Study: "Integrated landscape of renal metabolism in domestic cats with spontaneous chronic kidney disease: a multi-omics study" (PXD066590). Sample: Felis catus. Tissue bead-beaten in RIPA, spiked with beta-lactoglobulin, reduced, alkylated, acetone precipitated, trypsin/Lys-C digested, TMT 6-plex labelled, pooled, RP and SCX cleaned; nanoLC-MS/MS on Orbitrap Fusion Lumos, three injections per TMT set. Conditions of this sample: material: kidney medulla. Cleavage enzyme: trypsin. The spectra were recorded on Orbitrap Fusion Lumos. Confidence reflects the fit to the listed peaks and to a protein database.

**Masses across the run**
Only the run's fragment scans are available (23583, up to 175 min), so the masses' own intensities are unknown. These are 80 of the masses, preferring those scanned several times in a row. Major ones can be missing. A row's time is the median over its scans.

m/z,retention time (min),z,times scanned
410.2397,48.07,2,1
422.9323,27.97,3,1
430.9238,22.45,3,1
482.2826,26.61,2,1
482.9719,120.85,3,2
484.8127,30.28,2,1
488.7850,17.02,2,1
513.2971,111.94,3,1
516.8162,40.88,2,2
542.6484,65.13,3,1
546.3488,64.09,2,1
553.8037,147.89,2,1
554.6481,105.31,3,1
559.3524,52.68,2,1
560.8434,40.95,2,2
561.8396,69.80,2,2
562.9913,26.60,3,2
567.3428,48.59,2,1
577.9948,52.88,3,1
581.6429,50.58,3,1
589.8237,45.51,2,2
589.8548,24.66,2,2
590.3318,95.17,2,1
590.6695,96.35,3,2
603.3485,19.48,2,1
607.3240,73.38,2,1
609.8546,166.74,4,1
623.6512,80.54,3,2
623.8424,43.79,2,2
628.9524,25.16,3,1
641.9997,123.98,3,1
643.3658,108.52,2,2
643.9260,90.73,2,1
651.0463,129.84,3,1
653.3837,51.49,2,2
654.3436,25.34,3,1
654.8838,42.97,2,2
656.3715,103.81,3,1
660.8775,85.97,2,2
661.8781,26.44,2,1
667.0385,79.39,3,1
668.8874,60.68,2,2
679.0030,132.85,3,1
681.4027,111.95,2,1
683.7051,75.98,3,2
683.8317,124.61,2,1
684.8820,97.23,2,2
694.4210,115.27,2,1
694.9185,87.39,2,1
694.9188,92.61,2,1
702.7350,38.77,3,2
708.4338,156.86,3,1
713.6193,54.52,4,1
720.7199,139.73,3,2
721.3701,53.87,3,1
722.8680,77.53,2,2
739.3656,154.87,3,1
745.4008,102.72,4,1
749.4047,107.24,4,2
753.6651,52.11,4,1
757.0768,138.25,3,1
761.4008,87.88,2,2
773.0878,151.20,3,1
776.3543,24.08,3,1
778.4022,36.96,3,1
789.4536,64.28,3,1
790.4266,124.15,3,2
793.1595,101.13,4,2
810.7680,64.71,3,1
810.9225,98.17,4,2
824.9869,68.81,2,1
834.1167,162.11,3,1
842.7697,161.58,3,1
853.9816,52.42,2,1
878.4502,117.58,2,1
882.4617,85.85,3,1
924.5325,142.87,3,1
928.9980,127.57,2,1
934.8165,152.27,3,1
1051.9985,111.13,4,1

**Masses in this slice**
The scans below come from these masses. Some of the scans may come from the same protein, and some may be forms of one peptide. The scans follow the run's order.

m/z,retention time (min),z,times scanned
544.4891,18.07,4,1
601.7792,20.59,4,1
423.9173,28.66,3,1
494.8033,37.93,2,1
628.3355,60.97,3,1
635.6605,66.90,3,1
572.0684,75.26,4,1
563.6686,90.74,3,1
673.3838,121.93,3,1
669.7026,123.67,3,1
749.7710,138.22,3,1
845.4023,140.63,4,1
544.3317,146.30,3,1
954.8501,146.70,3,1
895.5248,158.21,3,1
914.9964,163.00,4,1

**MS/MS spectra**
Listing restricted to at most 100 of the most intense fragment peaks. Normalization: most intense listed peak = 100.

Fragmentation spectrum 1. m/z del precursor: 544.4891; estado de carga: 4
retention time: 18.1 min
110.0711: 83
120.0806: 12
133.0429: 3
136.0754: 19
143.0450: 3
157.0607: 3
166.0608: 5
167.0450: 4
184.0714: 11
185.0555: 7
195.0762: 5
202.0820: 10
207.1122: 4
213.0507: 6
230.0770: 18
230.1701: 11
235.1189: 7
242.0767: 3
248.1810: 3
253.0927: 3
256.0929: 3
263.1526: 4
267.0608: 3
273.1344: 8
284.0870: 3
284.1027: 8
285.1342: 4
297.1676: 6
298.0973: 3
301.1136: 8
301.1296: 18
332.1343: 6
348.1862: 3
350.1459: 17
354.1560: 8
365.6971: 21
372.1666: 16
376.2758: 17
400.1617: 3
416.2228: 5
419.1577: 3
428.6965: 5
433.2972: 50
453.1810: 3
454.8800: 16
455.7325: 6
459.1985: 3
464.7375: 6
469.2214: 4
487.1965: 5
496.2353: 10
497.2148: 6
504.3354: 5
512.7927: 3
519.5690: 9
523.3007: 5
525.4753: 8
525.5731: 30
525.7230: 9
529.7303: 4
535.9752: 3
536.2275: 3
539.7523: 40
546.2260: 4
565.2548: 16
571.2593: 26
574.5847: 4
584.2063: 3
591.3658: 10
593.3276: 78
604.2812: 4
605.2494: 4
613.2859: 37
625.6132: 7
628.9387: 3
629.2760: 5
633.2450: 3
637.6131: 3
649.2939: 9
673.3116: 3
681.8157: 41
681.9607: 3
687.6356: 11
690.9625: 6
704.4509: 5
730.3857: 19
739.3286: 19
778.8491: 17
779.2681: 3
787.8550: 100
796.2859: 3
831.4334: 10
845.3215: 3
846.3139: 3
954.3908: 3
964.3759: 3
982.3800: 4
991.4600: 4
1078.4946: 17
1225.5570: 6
Putative IDs:
- NDAYHPDHFSC[Carbamidomethyl]THC[Carbamidomethyl]GK[TMT6plex]: 0.99
Source protein: LIM zinc finger domain containing 2 (LIMS2, A0ABI7YP24)
Marked peaks: y1 376.2758, y2 433.2972, y3 593.3276, y3^2+ 297.1676, y4 730.3857, y4^2+ 365.6971, y5 831.4334, y5^2+ 416.2228, y6 991.4600, y6^2+ 496.2353, y7 1078.4946, y7^2+ 539.7523, y8 1225.5570, y8^2+ 613.2859, y9^2+ 681.8157, y9^3+ 454.8800, y10^2+ 739.3286, y11^2+ 787.8550, y11^3+ 525.5731, y12^3+ 571.2593, y13^3+ 625.6132, y14^3+ 649.2939, y15^3+ 687.6356, b2 230.0770, b3 301.1136, y8-H2O^2+ 604.2812, y11-H2O^2+ 778.8491, b2-NH3 213.0507, b3-NH3 284.0870, b5-NH3 584.2063, b7-NH3 796.2859, a2 202.0820, int HP 235.1189, int DH 253.0927, int YH-CO 273.1344, int HF 285.1342, int HC[Carbamidomethyl] 298.0973, int YH 301.1296, int HPD 350.1459, int AYH 372.1666, int DHF 400.1617, int AYHP 469.2214, int DAYH 487.1965, int PDHF 497.2148, immonium H 110.0711, immonium F 120.0806, immonium C(cam) 133.0429, immonium Y 136.0754, whole tag 230.1701

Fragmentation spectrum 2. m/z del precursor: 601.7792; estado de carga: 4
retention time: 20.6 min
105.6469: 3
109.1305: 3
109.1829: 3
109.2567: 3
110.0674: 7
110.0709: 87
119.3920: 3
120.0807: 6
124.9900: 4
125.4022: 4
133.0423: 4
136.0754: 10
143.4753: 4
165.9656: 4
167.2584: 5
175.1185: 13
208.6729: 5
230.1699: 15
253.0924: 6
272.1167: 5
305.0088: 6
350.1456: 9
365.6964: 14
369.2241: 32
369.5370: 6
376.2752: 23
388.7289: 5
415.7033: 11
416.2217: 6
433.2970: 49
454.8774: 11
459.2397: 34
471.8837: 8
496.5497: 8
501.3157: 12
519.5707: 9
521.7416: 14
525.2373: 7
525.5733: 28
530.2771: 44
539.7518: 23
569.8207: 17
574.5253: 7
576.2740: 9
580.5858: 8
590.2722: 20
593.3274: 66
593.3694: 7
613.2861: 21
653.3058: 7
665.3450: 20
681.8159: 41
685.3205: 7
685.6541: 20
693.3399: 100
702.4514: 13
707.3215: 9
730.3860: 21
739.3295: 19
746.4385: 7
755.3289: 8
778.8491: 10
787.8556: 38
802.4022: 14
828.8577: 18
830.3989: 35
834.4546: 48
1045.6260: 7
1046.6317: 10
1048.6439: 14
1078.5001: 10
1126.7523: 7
Relative to scan 1, the neutral mass is about 229.16 Da heavier. Recurring here: that scan's y7, y7^2+, y8^2+, y9^2+, y9^3+, y10^2+, y11^2+ and y11^3+. Moved by the same mass: that scan's b2 to 459.2397, b3 to 530.2771.
Putative IDs:
- [TMT6plex]-NDAYHPDHFSC[Carbamidomethyl]THC[Carbamidomethyl]GK[TMT6plex]: 0.99
Source protein: LIM zinc finger domain containing 2 (LIMS2, A0ABI7YP24)
Marked peaks: y1 376.2752, y2 433.2970, y3 593.3274, y4 730.3860, y4^2+ 365.6964, y5^2+ 416.2217, y7 1078.5001, y7^2+ 539.7518, y8^2+ 613.2861, y9^2+ 681.8159, y9^3+ 454.8774, y10^2+ 739.3295, y11^2+ 787.8556, y11^3+ 525.5733, b2 459.2397, b3 530.2771, b4 693.3399, b5 830.3989, b5^2+ 415.7033, b7^2+ 521.7416, b8^2+ 590.2722, b10^2+ 707.3215, b10^3+ 471.8837, y11-H2O^2+ 778.8491, b12-H2O^2+ 828.8577, a4 665.3450, a5 802.4022, int DH 253.0924, int HPD 350.1456, immonium H 110.0709, immonium F 120.0807, immonium C(cam) 133.0423, immonium Y 136.0754, whole tag 230.1699

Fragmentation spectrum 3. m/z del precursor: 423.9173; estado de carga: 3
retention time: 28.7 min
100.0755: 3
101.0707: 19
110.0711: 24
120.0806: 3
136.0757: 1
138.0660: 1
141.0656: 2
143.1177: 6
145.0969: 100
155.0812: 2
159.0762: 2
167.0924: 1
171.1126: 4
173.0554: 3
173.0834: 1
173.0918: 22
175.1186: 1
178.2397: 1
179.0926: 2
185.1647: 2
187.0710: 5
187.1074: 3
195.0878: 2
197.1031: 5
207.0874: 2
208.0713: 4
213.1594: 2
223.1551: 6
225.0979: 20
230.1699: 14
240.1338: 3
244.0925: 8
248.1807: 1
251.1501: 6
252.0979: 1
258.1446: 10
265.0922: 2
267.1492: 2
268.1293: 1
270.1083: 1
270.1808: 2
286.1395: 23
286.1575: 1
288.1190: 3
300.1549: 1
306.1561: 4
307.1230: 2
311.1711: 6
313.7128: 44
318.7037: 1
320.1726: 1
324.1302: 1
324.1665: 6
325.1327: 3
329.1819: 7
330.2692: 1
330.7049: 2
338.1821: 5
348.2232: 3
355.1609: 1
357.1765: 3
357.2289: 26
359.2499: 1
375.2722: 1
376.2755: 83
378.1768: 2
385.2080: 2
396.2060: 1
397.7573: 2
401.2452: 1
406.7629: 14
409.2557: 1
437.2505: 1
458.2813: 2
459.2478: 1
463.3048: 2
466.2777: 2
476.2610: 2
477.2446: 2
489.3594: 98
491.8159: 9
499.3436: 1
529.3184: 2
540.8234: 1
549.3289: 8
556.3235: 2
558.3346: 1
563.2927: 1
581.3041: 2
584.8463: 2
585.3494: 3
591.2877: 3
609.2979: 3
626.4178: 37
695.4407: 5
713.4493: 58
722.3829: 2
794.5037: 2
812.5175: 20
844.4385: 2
Putative IDs:
- TADGIVSHLK[TMT6plex]: 0.99
Source protein: Protein disulfide-isomerase (PDIA3, A0ABI8ACP4)
Marked peaks: y1 376.2755, y2 489.3594, y3 626.4178, y3^2+ 313.7128, y4 713.4493, y4^2+ 357.2289, y5 812.5175, y5^2+ 406.7629, y6^2+ 463.3048, y7^2+ 491.8159, y8^2+ 549.3289, y9^2+ 584.8463, b2 173.0918, b3 288.1190, y1-NH3 359.2499, y4-H2O 695.4407, y4-H2O^2+ 348.2232, y5-H2O 794.5037, y5-H2O^2+ 397.7573, b2-H2O 155.0812, b3-H2O 270.1083, a2 145.0969, int GI-CO 143.1177, int AD-CO 159.0762, int GI 171.1126, int DG 173.0554, int IV-CO 185.1647, int AD 187.0710, int VS 187.1074, int SH-CO 197.1031, int SH-H2O 207.0874, int IV 213.1594, int HL-CO 223.1551, int SH 225.0979, int ADG 244.0925, int HL 251.1501, int GIV 270.1808, int DGI 286.1395, int VSH-H2O 306.1561, int SHL-H2O 320.1726, int VSH 324.1665, int SHL 338.1821, int ADGI 357.1765, int DGIV 385.2080, int IVSH 437.2505, immonium H 110.0711, whole tag 230.1699, y9^2+ isotope 585.3494

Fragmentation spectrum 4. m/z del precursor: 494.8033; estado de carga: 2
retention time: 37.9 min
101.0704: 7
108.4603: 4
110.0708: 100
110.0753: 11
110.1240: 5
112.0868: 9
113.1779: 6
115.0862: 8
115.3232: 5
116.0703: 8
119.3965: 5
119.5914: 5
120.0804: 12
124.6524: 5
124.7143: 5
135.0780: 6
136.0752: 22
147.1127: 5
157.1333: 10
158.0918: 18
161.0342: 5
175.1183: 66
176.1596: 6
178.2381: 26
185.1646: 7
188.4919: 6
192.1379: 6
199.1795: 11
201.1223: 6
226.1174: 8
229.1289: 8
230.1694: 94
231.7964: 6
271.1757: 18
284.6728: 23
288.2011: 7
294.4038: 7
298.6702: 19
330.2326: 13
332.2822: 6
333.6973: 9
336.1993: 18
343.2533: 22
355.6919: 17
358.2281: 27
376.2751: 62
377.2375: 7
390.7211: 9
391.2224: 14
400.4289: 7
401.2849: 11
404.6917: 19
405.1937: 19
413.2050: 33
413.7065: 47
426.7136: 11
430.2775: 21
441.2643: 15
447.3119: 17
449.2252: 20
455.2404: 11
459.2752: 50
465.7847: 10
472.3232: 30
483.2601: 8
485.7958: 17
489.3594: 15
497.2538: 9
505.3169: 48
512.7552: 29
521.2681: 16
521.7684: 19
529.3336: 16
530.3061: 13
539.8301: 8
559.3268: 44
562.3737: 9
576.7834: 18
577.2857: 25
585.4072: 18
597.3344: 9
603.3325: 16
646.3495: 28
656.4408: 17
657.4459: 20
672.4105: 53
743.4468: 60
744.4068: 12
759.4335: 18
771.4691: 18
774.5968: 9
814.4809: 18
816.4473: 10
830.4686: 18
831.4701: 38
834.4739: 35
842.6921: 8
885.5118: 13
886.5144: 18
Putative IDs:
- [TMT6plex]-LSELAAR: 0.80
- something else: 0.20
Source protein: LIM zinc finger domain containing 2 (LIMS2, A0ABI7YP24), if the peptide is right
Marked peaks: y1 175.1183, y4 430.2775, y6 646.3495, b1 343.2533, b3 559.3268, b4 672.4105, b5 743.4468, b6 814.4809, y1-NH3 158.0918, y2-NH3 229.1289, precursor-H2O^2+ 485.7958, immonium R-NH3 112.0868, whole tag 230.1694
Probably co-isolated: [TMT6plex]-GATHNDALAILR (3+), giving y2 288.2011, b2 358.2281, y3 401.2849, b3 459.2752, y4 472.3232, y5 585.4072, y6 656.4408, y7 771.4691, y8 885.5118

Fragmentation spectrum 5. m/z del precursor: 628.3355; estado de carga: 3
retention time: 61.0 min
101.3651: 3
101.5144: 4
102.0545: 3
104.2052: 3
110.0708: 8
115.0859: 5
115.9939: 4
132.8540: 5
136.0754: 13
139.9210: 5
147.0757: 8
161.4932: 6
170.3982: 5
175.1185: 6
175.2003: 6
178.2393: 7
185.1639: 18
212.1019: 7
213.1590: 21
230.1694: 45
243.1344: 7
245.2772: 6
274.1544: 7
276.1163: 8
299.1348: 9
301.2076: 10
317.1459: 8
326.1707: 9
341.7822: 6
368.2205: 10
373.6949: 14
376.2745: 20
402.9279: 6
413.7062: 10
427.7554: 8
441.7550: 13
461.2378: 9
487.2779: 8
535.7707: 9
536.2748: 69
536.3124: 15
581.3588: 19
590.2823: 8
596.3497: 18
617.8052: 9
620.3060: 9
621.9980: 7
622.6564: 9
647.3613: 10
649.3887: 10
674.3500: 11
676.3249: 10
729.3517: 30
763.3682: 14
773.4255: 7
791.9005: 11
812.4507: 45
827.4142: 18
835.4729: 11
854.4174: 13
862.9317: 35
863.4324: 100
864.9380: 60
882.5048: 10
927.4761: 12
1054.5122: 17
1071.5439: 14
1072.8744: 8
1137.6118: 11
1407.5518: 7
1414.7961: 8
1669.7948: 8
Putative IDs:
- [TMT6plex]-AC[Carbamidomethyl]ERPLDYIC[Carbamidomethyl]K[TMT6plex]: 0.99
Source protein: Mannose receptor C-type 1 (MRC1, A0ABI7XE34)
Marked peaks: y1 376.2745, y2 536.3124, y3 649.3887, y4 812.4507, y5 927.4761, y7 1137.6118, y8^2+ 647.3613, y10^2+ 791.9005, b1 301.2076, b2 461.2378, b3 590.2823, b4^2+ 373.6949, b7 1071.5439, b7^2+ 536.2748, b8^2+ 617.8052, b9^2+ 674.3500, b4-NH3 729.3517, b5-NH3^2+ 413.7062, b7-NH3 1054.5122, precursor-NH3^3+ 622.6564, int PLD 326.1707, immonium E 102.0545, immonium Y 136.0754, whole tag 230.1694

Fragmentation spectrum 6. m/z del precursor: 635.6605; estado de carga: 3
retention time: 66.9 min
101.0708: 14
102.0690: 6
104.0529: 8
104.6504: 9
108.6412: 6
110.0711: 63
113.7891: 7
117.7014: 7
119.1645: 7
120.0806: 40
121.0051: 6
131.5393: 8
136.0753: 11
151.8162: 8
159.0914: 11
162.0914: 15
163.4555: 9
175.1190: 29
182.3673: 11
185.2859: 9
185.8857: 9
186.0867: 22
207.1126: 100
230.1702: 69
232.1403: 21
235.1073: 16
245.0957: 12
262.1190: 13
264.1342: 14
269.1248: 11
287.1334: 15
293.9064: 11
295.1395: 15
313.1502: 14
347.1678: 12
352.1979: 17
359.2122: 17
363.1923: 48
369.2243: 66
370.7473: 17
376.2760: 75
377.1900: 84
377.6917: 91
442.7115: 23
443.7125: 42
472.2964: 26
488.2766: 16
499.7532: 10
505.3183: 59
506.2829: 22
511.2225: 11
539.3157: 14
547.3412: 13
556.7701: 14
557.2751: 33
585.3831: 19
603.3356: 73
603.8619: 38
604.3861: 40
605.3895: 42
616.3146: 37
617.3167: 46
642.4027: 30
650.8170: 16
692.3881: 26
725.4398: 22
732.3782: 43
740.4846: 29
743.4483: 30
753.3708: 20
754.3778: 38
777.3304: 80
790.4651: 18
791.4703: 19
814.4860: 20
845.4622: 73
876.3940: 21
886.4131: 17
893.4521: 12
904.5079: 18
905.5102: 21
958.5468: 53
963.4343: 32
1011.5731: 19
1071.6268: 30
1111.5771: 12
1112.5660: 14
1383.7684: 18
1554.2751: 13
Putative IDs:
- [TMT6plex]-EILGTAQSVGC[Carbamidomethyl]NVDGR: 0.99
Source protein: Large ribosomal subunit protein uL11 (A0ABI7XD17)
Marked peaks: y1 175.1190, y2 232.1403, y3 347.1678, y7 777.3304, y8 876.3940, y9 963.4343, b1 359.2122, b2 472.2964, b3 585.3831, b4 642.4027, b5 743.4483, b6 814.4860, b5-H2O 725.4398, b8-H2O 1011.5731, immonium Q 101.0708, whole tag 230.1702
Probably co-isolated: [TMT6plex]-EQEHMINWVEK[TMT6plex] (3+), giving y1 376.2760, y2 505.3183, y3 604.3861, b3 616.3146, b4 753.3708, y4 790.4651, y5 904.5079

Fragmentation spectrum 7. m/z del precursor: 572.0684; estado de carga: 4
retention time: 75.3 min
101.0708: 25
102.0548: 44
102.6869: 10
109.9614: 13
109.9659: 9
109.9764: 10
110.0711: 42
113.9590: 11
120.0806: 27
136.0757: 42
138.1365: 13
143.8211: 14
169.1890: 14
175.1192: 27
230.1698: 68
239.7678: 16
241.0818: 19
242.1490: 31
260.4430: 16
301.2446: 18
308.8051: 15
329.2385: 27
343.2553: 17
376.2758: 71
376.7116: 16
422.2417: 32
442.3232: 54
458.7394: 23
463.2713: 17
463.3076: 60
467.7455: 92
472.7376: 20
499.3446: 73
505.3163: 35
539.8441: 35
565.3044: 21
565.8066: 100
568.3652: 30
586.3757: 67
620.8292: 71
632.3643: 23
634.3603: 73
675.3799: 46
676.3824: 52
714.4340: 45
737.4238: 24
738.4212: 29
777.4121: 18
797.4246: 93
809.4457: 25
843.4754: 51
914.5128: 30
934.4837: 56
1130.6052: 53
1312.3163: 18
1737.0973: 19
Putative IDs:
- [TMT6plex]-VLGSQEALQPVHYEEK[TMT6plex]: 0.99
Source protein: Amine oxidase (MAOB, A0ABI7VST7)
Marked peaks: y1 376.2758, y2 505.3163, y3 634.3603, y4 797.4246, y5 934.4837, y5^2+ 467.7455, y7 1130.6052, y7^2+ 565.8066, b1 329.2385, b2 442.3232, b3 499.3446, b4 586.3757, b5 714.4340, b6 843.4754, b7 914.5128, y5-H2O^2+ 458.7394, y8-H2O^2+ 620.8292, y11-H2O^2+ 777.4121, b4-H2O 568.3652, a1 301.2446, int LQ 242.1490, immonium Q 101.0708, immonium E 102.0548, immonium H 110.0711, immonium Y 136.0757, whole tag 230.1698

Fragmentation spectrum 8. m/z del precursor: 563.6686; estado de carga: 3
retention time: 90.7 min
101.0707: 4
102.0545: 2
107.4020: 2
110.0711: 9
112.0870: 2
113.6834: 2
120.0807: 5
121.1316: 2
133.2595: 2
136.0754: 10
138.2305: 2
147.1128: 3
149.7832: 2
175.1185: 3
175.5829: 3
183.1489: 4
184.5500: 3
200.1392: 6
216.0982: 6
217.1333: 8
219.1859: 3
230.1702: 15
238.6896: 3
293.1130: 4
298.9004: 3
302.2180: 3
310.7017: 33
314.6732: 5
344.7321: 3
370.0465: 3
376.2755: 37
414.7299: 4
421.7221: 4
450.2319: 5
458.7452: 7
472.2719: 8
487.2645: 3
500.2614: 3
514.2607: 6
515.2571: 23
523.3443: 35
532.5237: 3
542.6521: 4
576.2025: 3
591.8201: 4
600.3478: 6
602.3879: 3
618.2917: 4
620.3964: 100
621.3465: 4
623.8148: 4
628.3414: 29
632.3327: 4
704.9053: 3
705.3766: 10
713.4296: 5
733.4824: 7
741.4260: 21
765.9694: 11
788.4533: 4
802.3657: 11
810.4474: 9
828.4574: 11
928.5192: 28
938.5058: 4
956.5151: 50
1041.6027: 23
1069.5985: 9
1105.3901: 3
Putative IDs:
- RTQELLSQLPFK[TMT6plex]: 0.99
Source protein: Glutaredoxin-1 (GLRX, A0ABI7WSP4)
Marked peaks: y1 376.2755, y2 523.3443, y3 620.3964, y3^2+ 310.7017, y4 733.4824, b4 515.2571, b5 628.3414, b5^2+ 314.6732, b6 741.4260, b7 828.4574, b7^2+ 414.7299, b8 956.5151, b9 1069.5985, y3-H2O 602.3879, b7-H2O 810.4474, b8-H2O 938.5058, a4 487.2645, a5 600.3478, a6 713.4296, a8 928.5192, a9 1041.6027, int SQ 216.0982, immonium Q 101.0707, immonium E 102.0545, immonium R-NH3 112.0870, immonium F 120.0807, whole tag 230.1702

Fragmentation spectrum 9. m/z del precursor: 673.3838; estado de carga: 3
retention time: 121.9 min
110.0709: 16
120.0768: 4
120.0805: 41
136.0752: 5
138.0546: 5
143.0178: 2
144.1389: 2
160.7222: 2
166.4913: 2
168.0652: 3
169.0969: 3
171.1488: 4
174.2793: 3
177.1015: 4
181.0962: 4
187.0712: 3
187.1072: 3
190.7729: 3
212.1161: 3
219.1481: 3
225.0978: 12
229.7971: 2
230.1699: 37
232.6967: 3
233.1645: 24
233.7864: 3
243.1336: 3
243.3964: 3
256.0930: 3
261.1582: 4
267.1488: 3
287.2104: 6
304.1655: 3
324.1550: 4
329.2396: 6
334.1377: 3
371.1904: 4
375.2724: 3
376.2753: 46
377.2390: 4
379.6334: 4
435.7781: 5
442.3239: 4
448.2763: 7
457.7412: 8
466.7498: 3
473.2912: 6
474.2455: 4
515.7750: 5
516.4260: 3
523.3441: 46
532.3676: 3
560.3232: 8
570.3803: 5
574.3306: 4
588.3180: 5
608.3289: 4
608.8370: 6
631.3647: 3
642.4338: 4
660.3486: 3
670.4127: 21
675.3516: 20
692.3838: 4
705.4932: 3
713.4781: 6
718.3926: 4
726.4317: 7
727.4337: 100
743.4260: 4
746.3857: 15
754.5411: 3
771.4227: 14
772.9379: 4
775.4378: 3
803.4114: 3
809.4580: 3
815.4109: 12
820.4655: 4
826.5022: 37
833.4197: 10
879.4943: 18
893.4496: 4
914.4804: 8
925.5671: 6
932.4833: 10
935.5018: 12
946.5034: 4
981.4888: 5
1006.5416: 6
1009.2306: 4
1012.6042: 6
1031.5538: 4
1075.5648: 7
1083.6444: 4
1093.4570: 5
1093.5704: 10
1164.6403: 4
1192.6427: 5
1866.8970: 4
Putative IDs:
- FISDK[TMT6plex]DASVVGFFK[TMT6plex]: 0.99
Source protein: Protein disulfide-isomerase (PDIA3, A0ABI8ACP4)
Marked peaks: y1 376.2753, y2 523.3441, y3 670.4127, y4 727.4337, y5 826.5022, y6 925.5671, y7 1012.6042, y8 1083.6444, y12^2+ 879.4943, b2 261.1582, b6 935.5018, b7 1006.5416, b8 1093.5704, b9 1192.6427, b8-H2O 1075.5648, a2 233.1645, a9 1164.6403, int SV-H2O 169.0969, int DA 187.0712, int SV 187.1072, int VGF 304.1655, int DK[TMT6plex] 473.2912, int SDK[TMT6plex] 560.3232, int DK[TMT6plex]D 588.3180, int K[TMT6plex]DAS 631.3647, int SDK[TMT6plex]D 675.3516, immonium F 120.0805, whole tag 230.1699

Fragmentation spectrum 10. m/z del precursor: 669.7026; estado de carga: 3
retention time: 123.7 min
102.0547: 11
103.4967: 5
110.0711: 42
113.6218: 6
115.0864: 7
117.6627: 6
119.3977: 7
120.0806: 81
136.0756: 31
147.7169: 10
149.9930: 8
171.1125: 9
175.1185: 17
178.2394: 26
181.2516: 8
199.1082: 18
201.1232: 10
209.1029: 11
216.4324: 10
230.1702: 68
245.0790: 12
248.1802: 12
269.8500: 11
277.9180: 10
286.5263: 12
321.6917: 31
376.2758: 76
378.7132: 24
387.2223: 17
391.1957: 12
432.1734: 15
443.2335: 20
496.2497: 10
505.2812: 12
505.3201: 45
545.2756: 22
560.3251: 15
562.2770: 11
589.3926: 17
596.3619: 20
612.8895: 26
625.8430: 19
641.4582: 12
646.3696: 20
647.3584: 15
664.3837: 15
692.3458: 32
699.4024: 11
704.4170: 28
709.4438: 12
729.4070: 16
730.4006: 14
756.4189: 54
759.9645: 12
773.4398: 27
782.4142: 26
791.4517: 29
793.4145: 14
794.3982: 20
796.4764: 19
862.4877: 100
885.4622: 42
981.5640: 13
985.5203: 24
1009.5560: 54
Putative IDs:
- [TMT6plex]-FVLDSAFLEGGHEK[TMT6plex]: 0.99
Source protein: PrdX deacylase domain-containing protein 1 (LOC101093429, A0ABI7VQW6)
Marked peaks: y1 376.2758, y2 505.3201, y3^2+ 321.6917, y4 699.4024, y5 756.4189, y5^2+ 378.7132, y6 885.4622, y6^2+ 443.2335, b3 589.3926, b4 704.4170, b5 791.4517, b6 862.4877, b7 1009.5560, b5-H2O 773.4398, a7 981.5640, immonium E 102.0547, immonium H 110.0711, immonium F 120.0806, whole tag 230.1702

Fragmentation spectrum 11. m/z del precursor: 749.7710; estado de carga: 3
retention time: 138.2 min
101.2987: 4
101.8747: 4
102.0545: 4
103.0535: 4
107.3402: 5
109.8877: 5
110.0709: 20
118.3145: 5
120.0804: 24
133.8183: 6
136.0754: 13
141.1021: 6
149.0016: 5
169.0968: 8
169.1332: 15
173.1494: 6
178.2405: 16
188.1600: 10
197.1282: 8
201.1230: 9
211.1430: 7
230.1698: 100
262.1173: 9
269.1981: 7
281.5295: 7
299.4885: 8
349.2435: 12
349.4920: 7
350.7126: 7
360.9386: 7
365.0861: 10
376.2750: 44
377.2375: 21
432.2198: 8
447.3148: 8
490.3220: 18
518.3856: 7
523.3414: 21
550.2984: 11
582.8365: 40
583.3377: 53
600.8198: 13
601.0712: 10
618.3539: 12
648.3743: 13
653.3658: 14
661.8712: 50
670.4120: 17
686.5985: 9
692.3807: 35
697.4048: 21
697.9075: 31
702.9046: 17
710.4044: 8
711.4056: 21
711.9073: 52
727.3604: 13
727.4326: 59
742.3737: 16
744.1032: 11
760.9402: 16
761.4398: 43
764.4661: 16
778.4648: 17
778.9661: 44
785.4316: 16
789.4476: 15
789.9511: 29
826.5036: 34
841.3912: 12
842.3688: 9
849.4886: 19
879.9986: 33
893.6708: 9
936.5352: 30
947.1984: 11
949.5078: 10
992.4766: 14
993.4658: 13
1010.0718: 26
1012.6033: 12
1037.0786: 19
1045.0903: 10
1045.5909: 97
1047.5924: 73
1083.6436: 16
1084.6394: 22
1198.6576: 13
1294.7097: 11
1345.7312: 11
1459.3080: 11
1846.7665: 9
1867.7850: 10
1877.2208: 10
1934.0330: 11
Relative to scan 9, the neutral mass is about 229.16 Da heavier. Shared peaks include scan 9's y1, y2, y3, y4, y5, y7 and y8. Shifted by that mass: scan 9's b2 to 490.3220.
Putative IDs:
- [TMT6plex]-FISDK[TMT6plex]DASVVGFFK[TMT6plex]: 0.99
Source protein: Protein disulfide-isomerase (PDIA3, A0ABI8ACP4)
Marked peaks: y1 376.2750, y2 523.3414, y3 670.4120, y4 727.4326, y5 826.5036, y7 1012.6033, y8 1083.6436, y9 1198.6576, y10^2+ 778.4648, b1 377.2375, b2 490.3220, b4 692.3807, b6^2+ 582.8365, b7^2+ 618.3539, b8^2+ 661.8712, b9^2+ 711.4056, b10^2+ 760.9402, b11^2+ 789.4476, y4-NH3 710.4044, a1 349.2435, immonium F 120.0804, whole tag 230.1698, b6^2+ isotope 583.3377, y8 isotope 1084.6394

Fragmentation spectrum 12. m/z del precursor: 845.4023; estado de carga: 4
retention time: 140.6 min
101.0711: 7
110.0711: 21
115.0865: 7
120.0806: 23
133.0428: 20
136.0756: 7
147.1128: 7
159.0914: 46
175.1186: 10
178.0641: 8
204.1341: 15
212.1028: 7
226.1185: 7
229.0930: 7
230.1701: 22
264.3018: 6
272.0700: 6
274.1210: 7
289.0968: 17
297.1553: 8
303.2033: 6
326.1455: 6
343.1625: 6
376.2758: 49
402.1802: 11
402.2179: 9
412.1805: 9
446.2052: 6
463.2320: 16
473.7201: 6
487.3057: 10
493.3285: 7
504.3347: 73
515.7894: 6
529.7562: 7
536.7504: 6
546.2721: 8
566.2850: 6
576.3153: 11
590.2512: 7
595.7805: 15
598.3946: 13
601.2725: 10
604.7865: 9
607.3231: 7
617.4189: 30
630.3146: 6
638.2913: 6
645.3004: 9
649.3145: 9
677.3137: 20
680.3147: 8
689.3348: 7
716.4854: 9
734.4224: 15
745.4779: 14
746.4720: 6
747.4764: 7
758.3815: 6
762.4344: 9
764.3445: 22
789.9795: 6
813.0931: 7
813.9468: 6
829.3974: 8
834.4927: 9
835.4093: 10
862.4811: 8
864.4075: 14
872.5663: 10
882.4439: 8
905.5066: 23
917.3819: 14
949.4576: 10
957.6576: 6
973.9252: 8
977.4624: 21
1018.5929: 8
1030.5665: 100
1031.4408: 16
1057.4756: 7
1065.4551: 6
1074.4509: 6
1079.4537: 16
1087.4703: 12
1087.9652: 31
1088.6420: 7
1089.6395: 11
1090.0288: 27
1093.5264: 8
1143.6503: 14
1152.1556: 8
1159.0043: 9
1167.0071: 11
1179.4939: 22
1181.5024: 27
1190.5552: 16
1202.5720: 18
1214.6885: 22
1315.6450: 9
Putative IDs:
- [TMT6plex]-GDSGMSWNDINC[Carbamidomethyl]EHLNNWIC[Carbamidomethyl]QIQK[TMT6plex] selected as M+1: 0.95
Source protein: Mannose receptor C-type 1 (MRC1, A0ABI7XE34)
Marked peaks: y1 376.2758, y2 504.3347, y3 617.4189, y4 745.4779, y5 905.5066, y6 1018.5929, b2 402.2179, b4 546.2721, b5 677.3137, b6 764.3445, b9 1179.4939, b17^2+ 1087.4703, y2-NH3 487.3057, a5 649.3145, int NDI 343.1625, int IC[Carbamidomethyl]Q 402.1802, immonium Q 101.0711, immonium H 110.0711, immonium C(cam) 133.0428, immonium W 159.0914, whole tag 230.1701, b17^2+ isotope 1087.9652

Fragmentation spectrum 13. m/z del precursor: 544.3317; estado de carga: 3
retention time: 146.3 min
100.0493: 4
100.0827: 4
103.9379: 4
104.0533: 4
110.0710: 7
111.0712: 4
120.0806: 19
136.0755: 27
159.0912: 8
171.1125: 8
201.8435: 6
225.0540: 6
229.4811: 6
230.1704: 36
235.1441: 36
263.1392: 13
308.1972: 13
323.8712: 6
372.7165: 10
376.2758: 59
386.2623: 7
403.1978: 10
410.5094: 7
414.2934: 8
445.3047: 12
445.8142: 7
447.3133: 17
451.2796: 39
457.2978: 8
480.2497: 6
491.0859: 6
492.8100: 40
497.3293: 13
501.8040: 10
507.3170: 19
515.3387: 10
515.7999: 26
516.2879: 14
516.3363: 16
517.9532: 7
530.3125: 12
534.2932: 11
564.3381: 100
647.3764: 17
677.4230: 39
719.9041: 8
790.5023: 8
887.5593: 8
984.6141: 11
Putative IDs:
- YVISAIPPILGMK[TMT6plex]: 0.99
Source protein: Amine oxidase (MAOB, A0ABI7VST7)
Marked peaks: y1 376.2758, y2 507.3170, y3 564.3381, y4 677.4230, y5 790.5023, y6 887.5593, y7 984.6141, y7^2+ 492.8100, b2 263.1392, b5 534.2932, b6 647.3764, a2 235.1441, int LG 171.1125, int IPP 308.1972, immonium M 104.0533, immonium Y 136.0755, whole tag 230.1704

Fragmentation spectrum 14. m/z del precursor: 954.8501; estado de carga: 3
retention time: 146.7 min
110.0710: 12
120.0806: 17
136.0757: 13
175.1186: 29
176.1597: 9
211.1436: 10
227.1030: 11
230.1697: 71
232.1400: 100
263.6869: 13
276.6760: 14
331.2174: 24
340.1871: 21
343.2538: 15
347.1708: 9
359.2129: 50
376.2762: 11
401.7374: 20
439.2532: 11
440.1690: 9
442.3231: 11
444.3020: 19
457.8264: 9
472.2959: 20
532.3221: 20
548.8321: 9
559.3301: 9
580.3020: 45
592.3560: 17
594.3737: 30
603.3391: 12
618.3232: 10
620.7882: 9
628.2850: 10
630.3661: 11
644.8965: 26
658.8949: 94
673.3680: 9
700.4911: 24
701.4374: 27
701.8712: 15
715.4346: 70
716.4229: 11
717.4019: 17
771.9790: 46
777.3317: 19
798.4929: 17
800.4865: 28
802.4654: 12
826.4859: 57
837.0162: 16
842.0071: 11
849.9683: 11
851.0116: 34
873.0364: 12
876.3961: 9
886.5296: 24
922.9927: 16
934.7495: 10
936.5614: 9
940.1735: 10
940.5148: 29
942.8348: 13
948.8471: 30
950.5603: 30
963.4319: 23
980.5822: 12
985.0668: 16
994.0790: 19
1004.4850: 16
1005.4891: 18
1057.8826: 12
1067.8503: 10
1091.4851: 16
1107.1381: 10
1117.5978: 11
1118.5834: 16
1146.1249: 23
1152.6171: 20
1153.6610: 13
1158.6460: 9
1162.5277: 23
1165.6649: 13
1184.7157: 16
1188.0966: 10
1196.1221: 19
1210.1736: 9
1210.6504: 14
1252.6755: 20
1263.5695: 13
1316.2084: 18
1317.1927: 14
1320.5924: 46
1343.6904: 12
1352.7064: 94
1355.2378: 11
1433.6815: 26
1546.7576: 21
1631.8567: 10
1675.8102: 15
Compared with scan 6, the neutral mass is about 957.57 Da heavier. Recurring here: that scan's b1, b2, y1, y2, y3, y7, y8 and y9.
Putative IDs:
- [TMT6plex]-ELSGTIK[TMT6plex]EILGTAQSVGC[Carbamidomethyl]NVDGR: 0.99
Source protein: Large ribosomal subunit protein uL11 (A0ABI7XD17)
Marked peaks: y1 175.1186, y2 232.1400, y3 347.1708, y7 777.3317, y8 876.3961, y9 963.4319, y10 1091.4851, y11 1162.5277, y12 1263.5695, y13 1320.5924, y14 1433.6815, y15 1546.7576, y16 1675.8102, y20^2+ 1152.6171, y21^2+ 1196.1221, y22^2+ 1252.6755, b1 359.2129, b2 472.2959, b3 559.3301, b5 717.4019, b7^2+ 594.3737, b8^2+ 658.8949, b9^2+ 715.4346, b10^2+ 771.9790, b11^2+ 800.4865, b12^2+ 851.0116, b13^2+ 886.5296, b14^2+ 950.5603, b15^2+ 994.0790, b21^2+ 1316.2084, b12-H2O^2+ 842.0071, b15-H2O^2+ 985.0668, a1 331.2174, a2 444.3020, precursor-H2O^3+ 948.8471, int TIK[TMT6plex]E 701.4374, whole tag 230.1697
Probably co-isolated: [TMT6plex]-TLEGPVPLEVIVIDQNDNRPIFR (3+), giving y4 532.3221, b4 630.3661, y6 802.4654, b6 826.4859, b9 1165.6649

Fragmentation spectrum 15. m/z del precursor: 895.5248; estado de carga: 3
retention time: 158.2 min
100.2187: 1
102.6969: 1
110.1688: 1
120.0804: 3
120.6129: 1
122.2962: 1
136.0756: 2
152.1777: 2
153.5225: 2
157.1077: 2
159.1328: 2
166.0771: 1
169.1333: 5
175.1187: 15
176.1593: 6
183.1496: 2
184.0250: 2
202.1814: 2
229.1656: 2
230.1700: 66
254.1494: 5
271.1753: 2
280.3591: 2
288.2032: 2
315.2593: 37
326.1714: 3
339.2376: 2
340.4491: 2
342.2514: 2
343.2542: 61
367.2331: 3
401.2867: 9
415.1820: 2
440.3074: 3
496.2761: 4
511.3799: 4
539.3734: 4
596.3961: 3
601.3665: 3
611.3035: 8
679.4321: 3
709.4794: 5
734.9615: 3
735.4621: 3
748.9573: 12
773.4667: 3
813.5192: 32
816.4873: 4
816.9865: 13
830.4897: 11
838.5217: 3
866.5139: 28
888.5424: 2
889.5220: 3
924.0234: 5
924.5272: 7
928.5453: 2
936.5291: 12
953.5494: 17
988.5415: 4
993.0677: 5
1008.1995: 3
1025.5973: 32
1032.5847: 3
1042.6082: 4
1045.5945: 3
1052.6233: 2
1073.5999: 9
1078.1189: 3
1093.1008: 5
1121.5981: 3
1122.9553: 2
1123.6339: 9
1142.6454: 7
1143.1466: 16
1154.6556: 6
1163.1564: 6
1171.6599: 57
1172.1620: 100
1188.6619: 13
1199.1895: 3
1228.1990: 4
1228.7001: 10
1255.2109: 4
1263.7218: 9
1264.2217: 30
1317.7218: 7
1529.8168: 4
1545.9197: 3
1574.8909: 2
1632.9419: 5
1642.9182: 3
Putative IDs:
- [TMT6plex]-LPVGLEDVSK[TMT6plex]YPDLVAELLR: 0.99
Source protein: Dipeptidase (DPEP1, A0ABI7VQ74)
Marked peaks: y1 175.1187, y2 288.2032, y3 401.2867, y5 601.3665, y7 813.5192, y8 928.5453, y9 1025.5973, y10 1188.6619, y11 1545.9197, y11^2+ 773.4667, y12 1632.9419, y12^2+ 816.9865, y13^2+ 866.5139, y14^2+ 924.0234, y15^2+ 988.5415, y17^2+ 1073.5999, y19^2+ 1171.6599, b1 343.2542, b2 440.3074, b3 539.3734, b4 596.3961, b5 709.4794, b6 838.5217, b7 953.5494, b8 1052.6233, b10^2+ 748.9573, b11^2+ 830.4897, b13^2+ 936.5291, b14^2+ 993.0677, b15^2+ 1042.6082, b16^2+ 1078.1189, b17^2+ 1142.6454, b18^2+ 1199.1895, y1-H2O 157.1077, y2-NH3 271.1753, y19-NH3^2+ 1163.1564, a1 315.2593, a3 511.3799, precursor-H2O^3+ 889.5220, int PVG 254.1494, int PDL 326.1714, int PVGL 367.2331, int GLED 415.1820, int PVGLE 496.2761, int PVGLED 611.3035, immonium Y 136.0756, whole tag 230.1700, y14^2+ isotope 924.5272, b17^2+ isotope 1143.1466, y19^2+ isotope 1172.1620

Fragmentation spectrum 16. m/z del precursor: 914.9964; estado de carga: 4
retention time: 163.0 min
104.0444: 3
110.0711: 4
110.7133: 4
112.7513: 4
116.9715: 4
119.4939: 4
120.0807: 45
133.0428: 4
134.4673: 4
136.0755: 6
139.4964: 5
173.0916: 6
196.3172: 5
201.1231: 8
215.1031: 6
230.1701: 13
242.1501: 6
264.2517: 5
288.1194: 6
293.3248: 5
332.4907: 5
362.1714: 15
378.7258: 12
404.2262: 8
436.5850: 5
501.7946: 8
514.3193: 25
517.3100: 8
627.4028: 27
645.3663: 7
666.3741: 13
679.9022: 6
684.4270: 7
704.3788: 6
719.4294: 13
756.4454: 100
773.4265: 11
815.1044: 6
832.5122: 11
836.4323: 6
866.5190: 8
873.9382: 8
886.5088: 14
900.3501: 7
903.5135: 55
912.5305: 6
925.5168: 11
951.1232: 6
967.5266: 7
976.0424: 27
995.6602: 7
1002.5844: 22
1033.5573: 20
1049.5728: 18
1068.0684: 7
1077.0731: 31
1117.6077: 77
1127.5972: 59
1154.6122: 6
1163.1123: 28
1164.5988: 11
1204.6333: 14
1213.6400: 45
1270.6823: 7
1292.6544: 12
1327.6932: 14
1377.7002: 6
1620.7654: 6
Putative IDs:
- [TMT6plex]-QGVLEFVDITATSDTSK[TMT6plex]IQDYLQQLTGAR selected as M+1: 0.99
Source protein: Glutaredoxin-1 (GLRX, A0ABI7WSP4)
Marked peaks: y4 404.2262, y5 517.3100, y6 645.3663, y7 773.4265, y8 886.5088, y9 1049.5728, y10 1164.5988, y11 1292.6544, y14^2+ 925.5168, y15^2+ 976.0424, y16^2+ 1033.5573, y17^2+ 1077.0731, y18^2+ 1127.5972, y19^2+ 1163.1123, y20^2+ 1213.6400, y22^2+ 1327.6932, b3 514.3193, b4 627.4028, b5 756.4454, b6 903.5135, b7 1002.5844, b8 1117.6077, y17-H2O^2+ 1068.0684, y19-NH3^2+ 1154.6122, y20-H2O^2+ 1204.6333, int TA 173.0916, int VD 215.1031, int IQ 242.1501, int FVD 362.1714, immonium F 120.0807, immonium Y 136.0755, whole tag 230.1701

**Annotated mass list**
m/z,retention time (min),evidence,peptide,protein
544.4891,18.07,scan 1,NDAYHPDHFSC[Carbamidomethyl]THC[Carbamidomethyl]GK[TMT6plex],LIMS2
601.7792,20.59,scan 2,[TMT6plex]-NDAYHPDHFSC[Carbamidomethyl]THC[Carbamidomethyl]GK[TMT6plex],LIMS2
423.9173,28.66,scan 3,TADGIVSHLK[TMT6plex],PDIA3
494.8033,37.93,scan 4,[TMT6plex]-LSELAAR (uncertain),"LIMS2, if the peptide is right"
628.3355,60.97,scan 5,[TMT6plex]-AC[Carbamidomethyl]ERPLDYIC[Carbamidomethyl]K[TMT6plex],MRC1
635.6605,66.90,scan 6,[TMT6plex]-EILGTAQSVGC[Carbamidomethyl]NVDGR,Large ribosomal subunit protein uL11 (A0ABI7XD17)
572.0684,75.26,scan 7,[TMT6plex]-VLGSQEALQPVHYEEK[TMT6plex],MAOB
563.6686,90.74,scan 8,RTQELLSQLPFK[TMT6plex],GLRX
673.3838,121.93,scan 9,FISDK[TMT6plex]DASVVGFFK[TMT6plex],PDIA3
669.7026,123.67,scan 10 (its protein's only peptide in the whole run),[TMT6plex]-FVLDSAFLEGGHEK[TMT6plex],PrdX deacylase domain-containing protein 1 (A0ABI7VQW6) (rests on one peptide)
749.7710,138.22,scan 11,[TMT6plex]-FISDK[TMT6plex]DASVVGFFK[TMT6plex],PDIA3
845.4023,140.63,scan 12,[TMT6plex]-GDSGMSWNDINC[Carbamidomethyl]EHLNNWIC[Carbamidomethyl]QIQK[TMT6plex] selected as M+1,MRC1
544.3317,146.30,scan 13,YVISAIPPILGMK[TMT6plex],MAOB
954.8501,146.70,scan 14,[TMT6plex]-ELSGTIK[TMT6plex]EILGTAQSVGC[Carbamidomethyl]NVDGR,Large ribosomal subunit protein uL11 (A0ABI7XD17)
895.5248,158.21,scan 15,[TMT6plex]-LPVGLEDVSK[TMT6plex]YPDLVAELLR,DPEP1
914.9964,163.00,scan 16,[TMT6plex]-QGVLEFVDITATSDTSK[TMT6plex]IQDYLQQLTGAR selected as M+1,GLRX

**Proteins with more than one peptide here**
- Scans 3, 9 and 11: 2 peptides of Protein disulfide-isomerase (PDIA3, A0ABI8ACP4). These scans cover residues 120-129 and 148-161 of its 505 residues.
- Scans 5 and 12: 2 peptides of Mannose receptor C-type 1 (MRC1, A0ABI7XE34). These scans cover residues 477-487 and 758-781 of its 1455 residues.
- Scans 6 and 14: 2 peptides of Large ribosomal subunit protein uL11 (A0ABI7XD17). These scans cover residues 170-192 of its 211 residues.
- Scans 7 and 13: 2 peptides of Amine oxidase (MAOB, A0ABI7VST7). These scans cover residues 259-271 and 353-368 of its 502 residues.
- Scans 8 and 16: 2 peptides of Glutaredoxin-1 (GLRX, A0ABI7WSP4). These scans cover residues 28-68 of its 106 residues.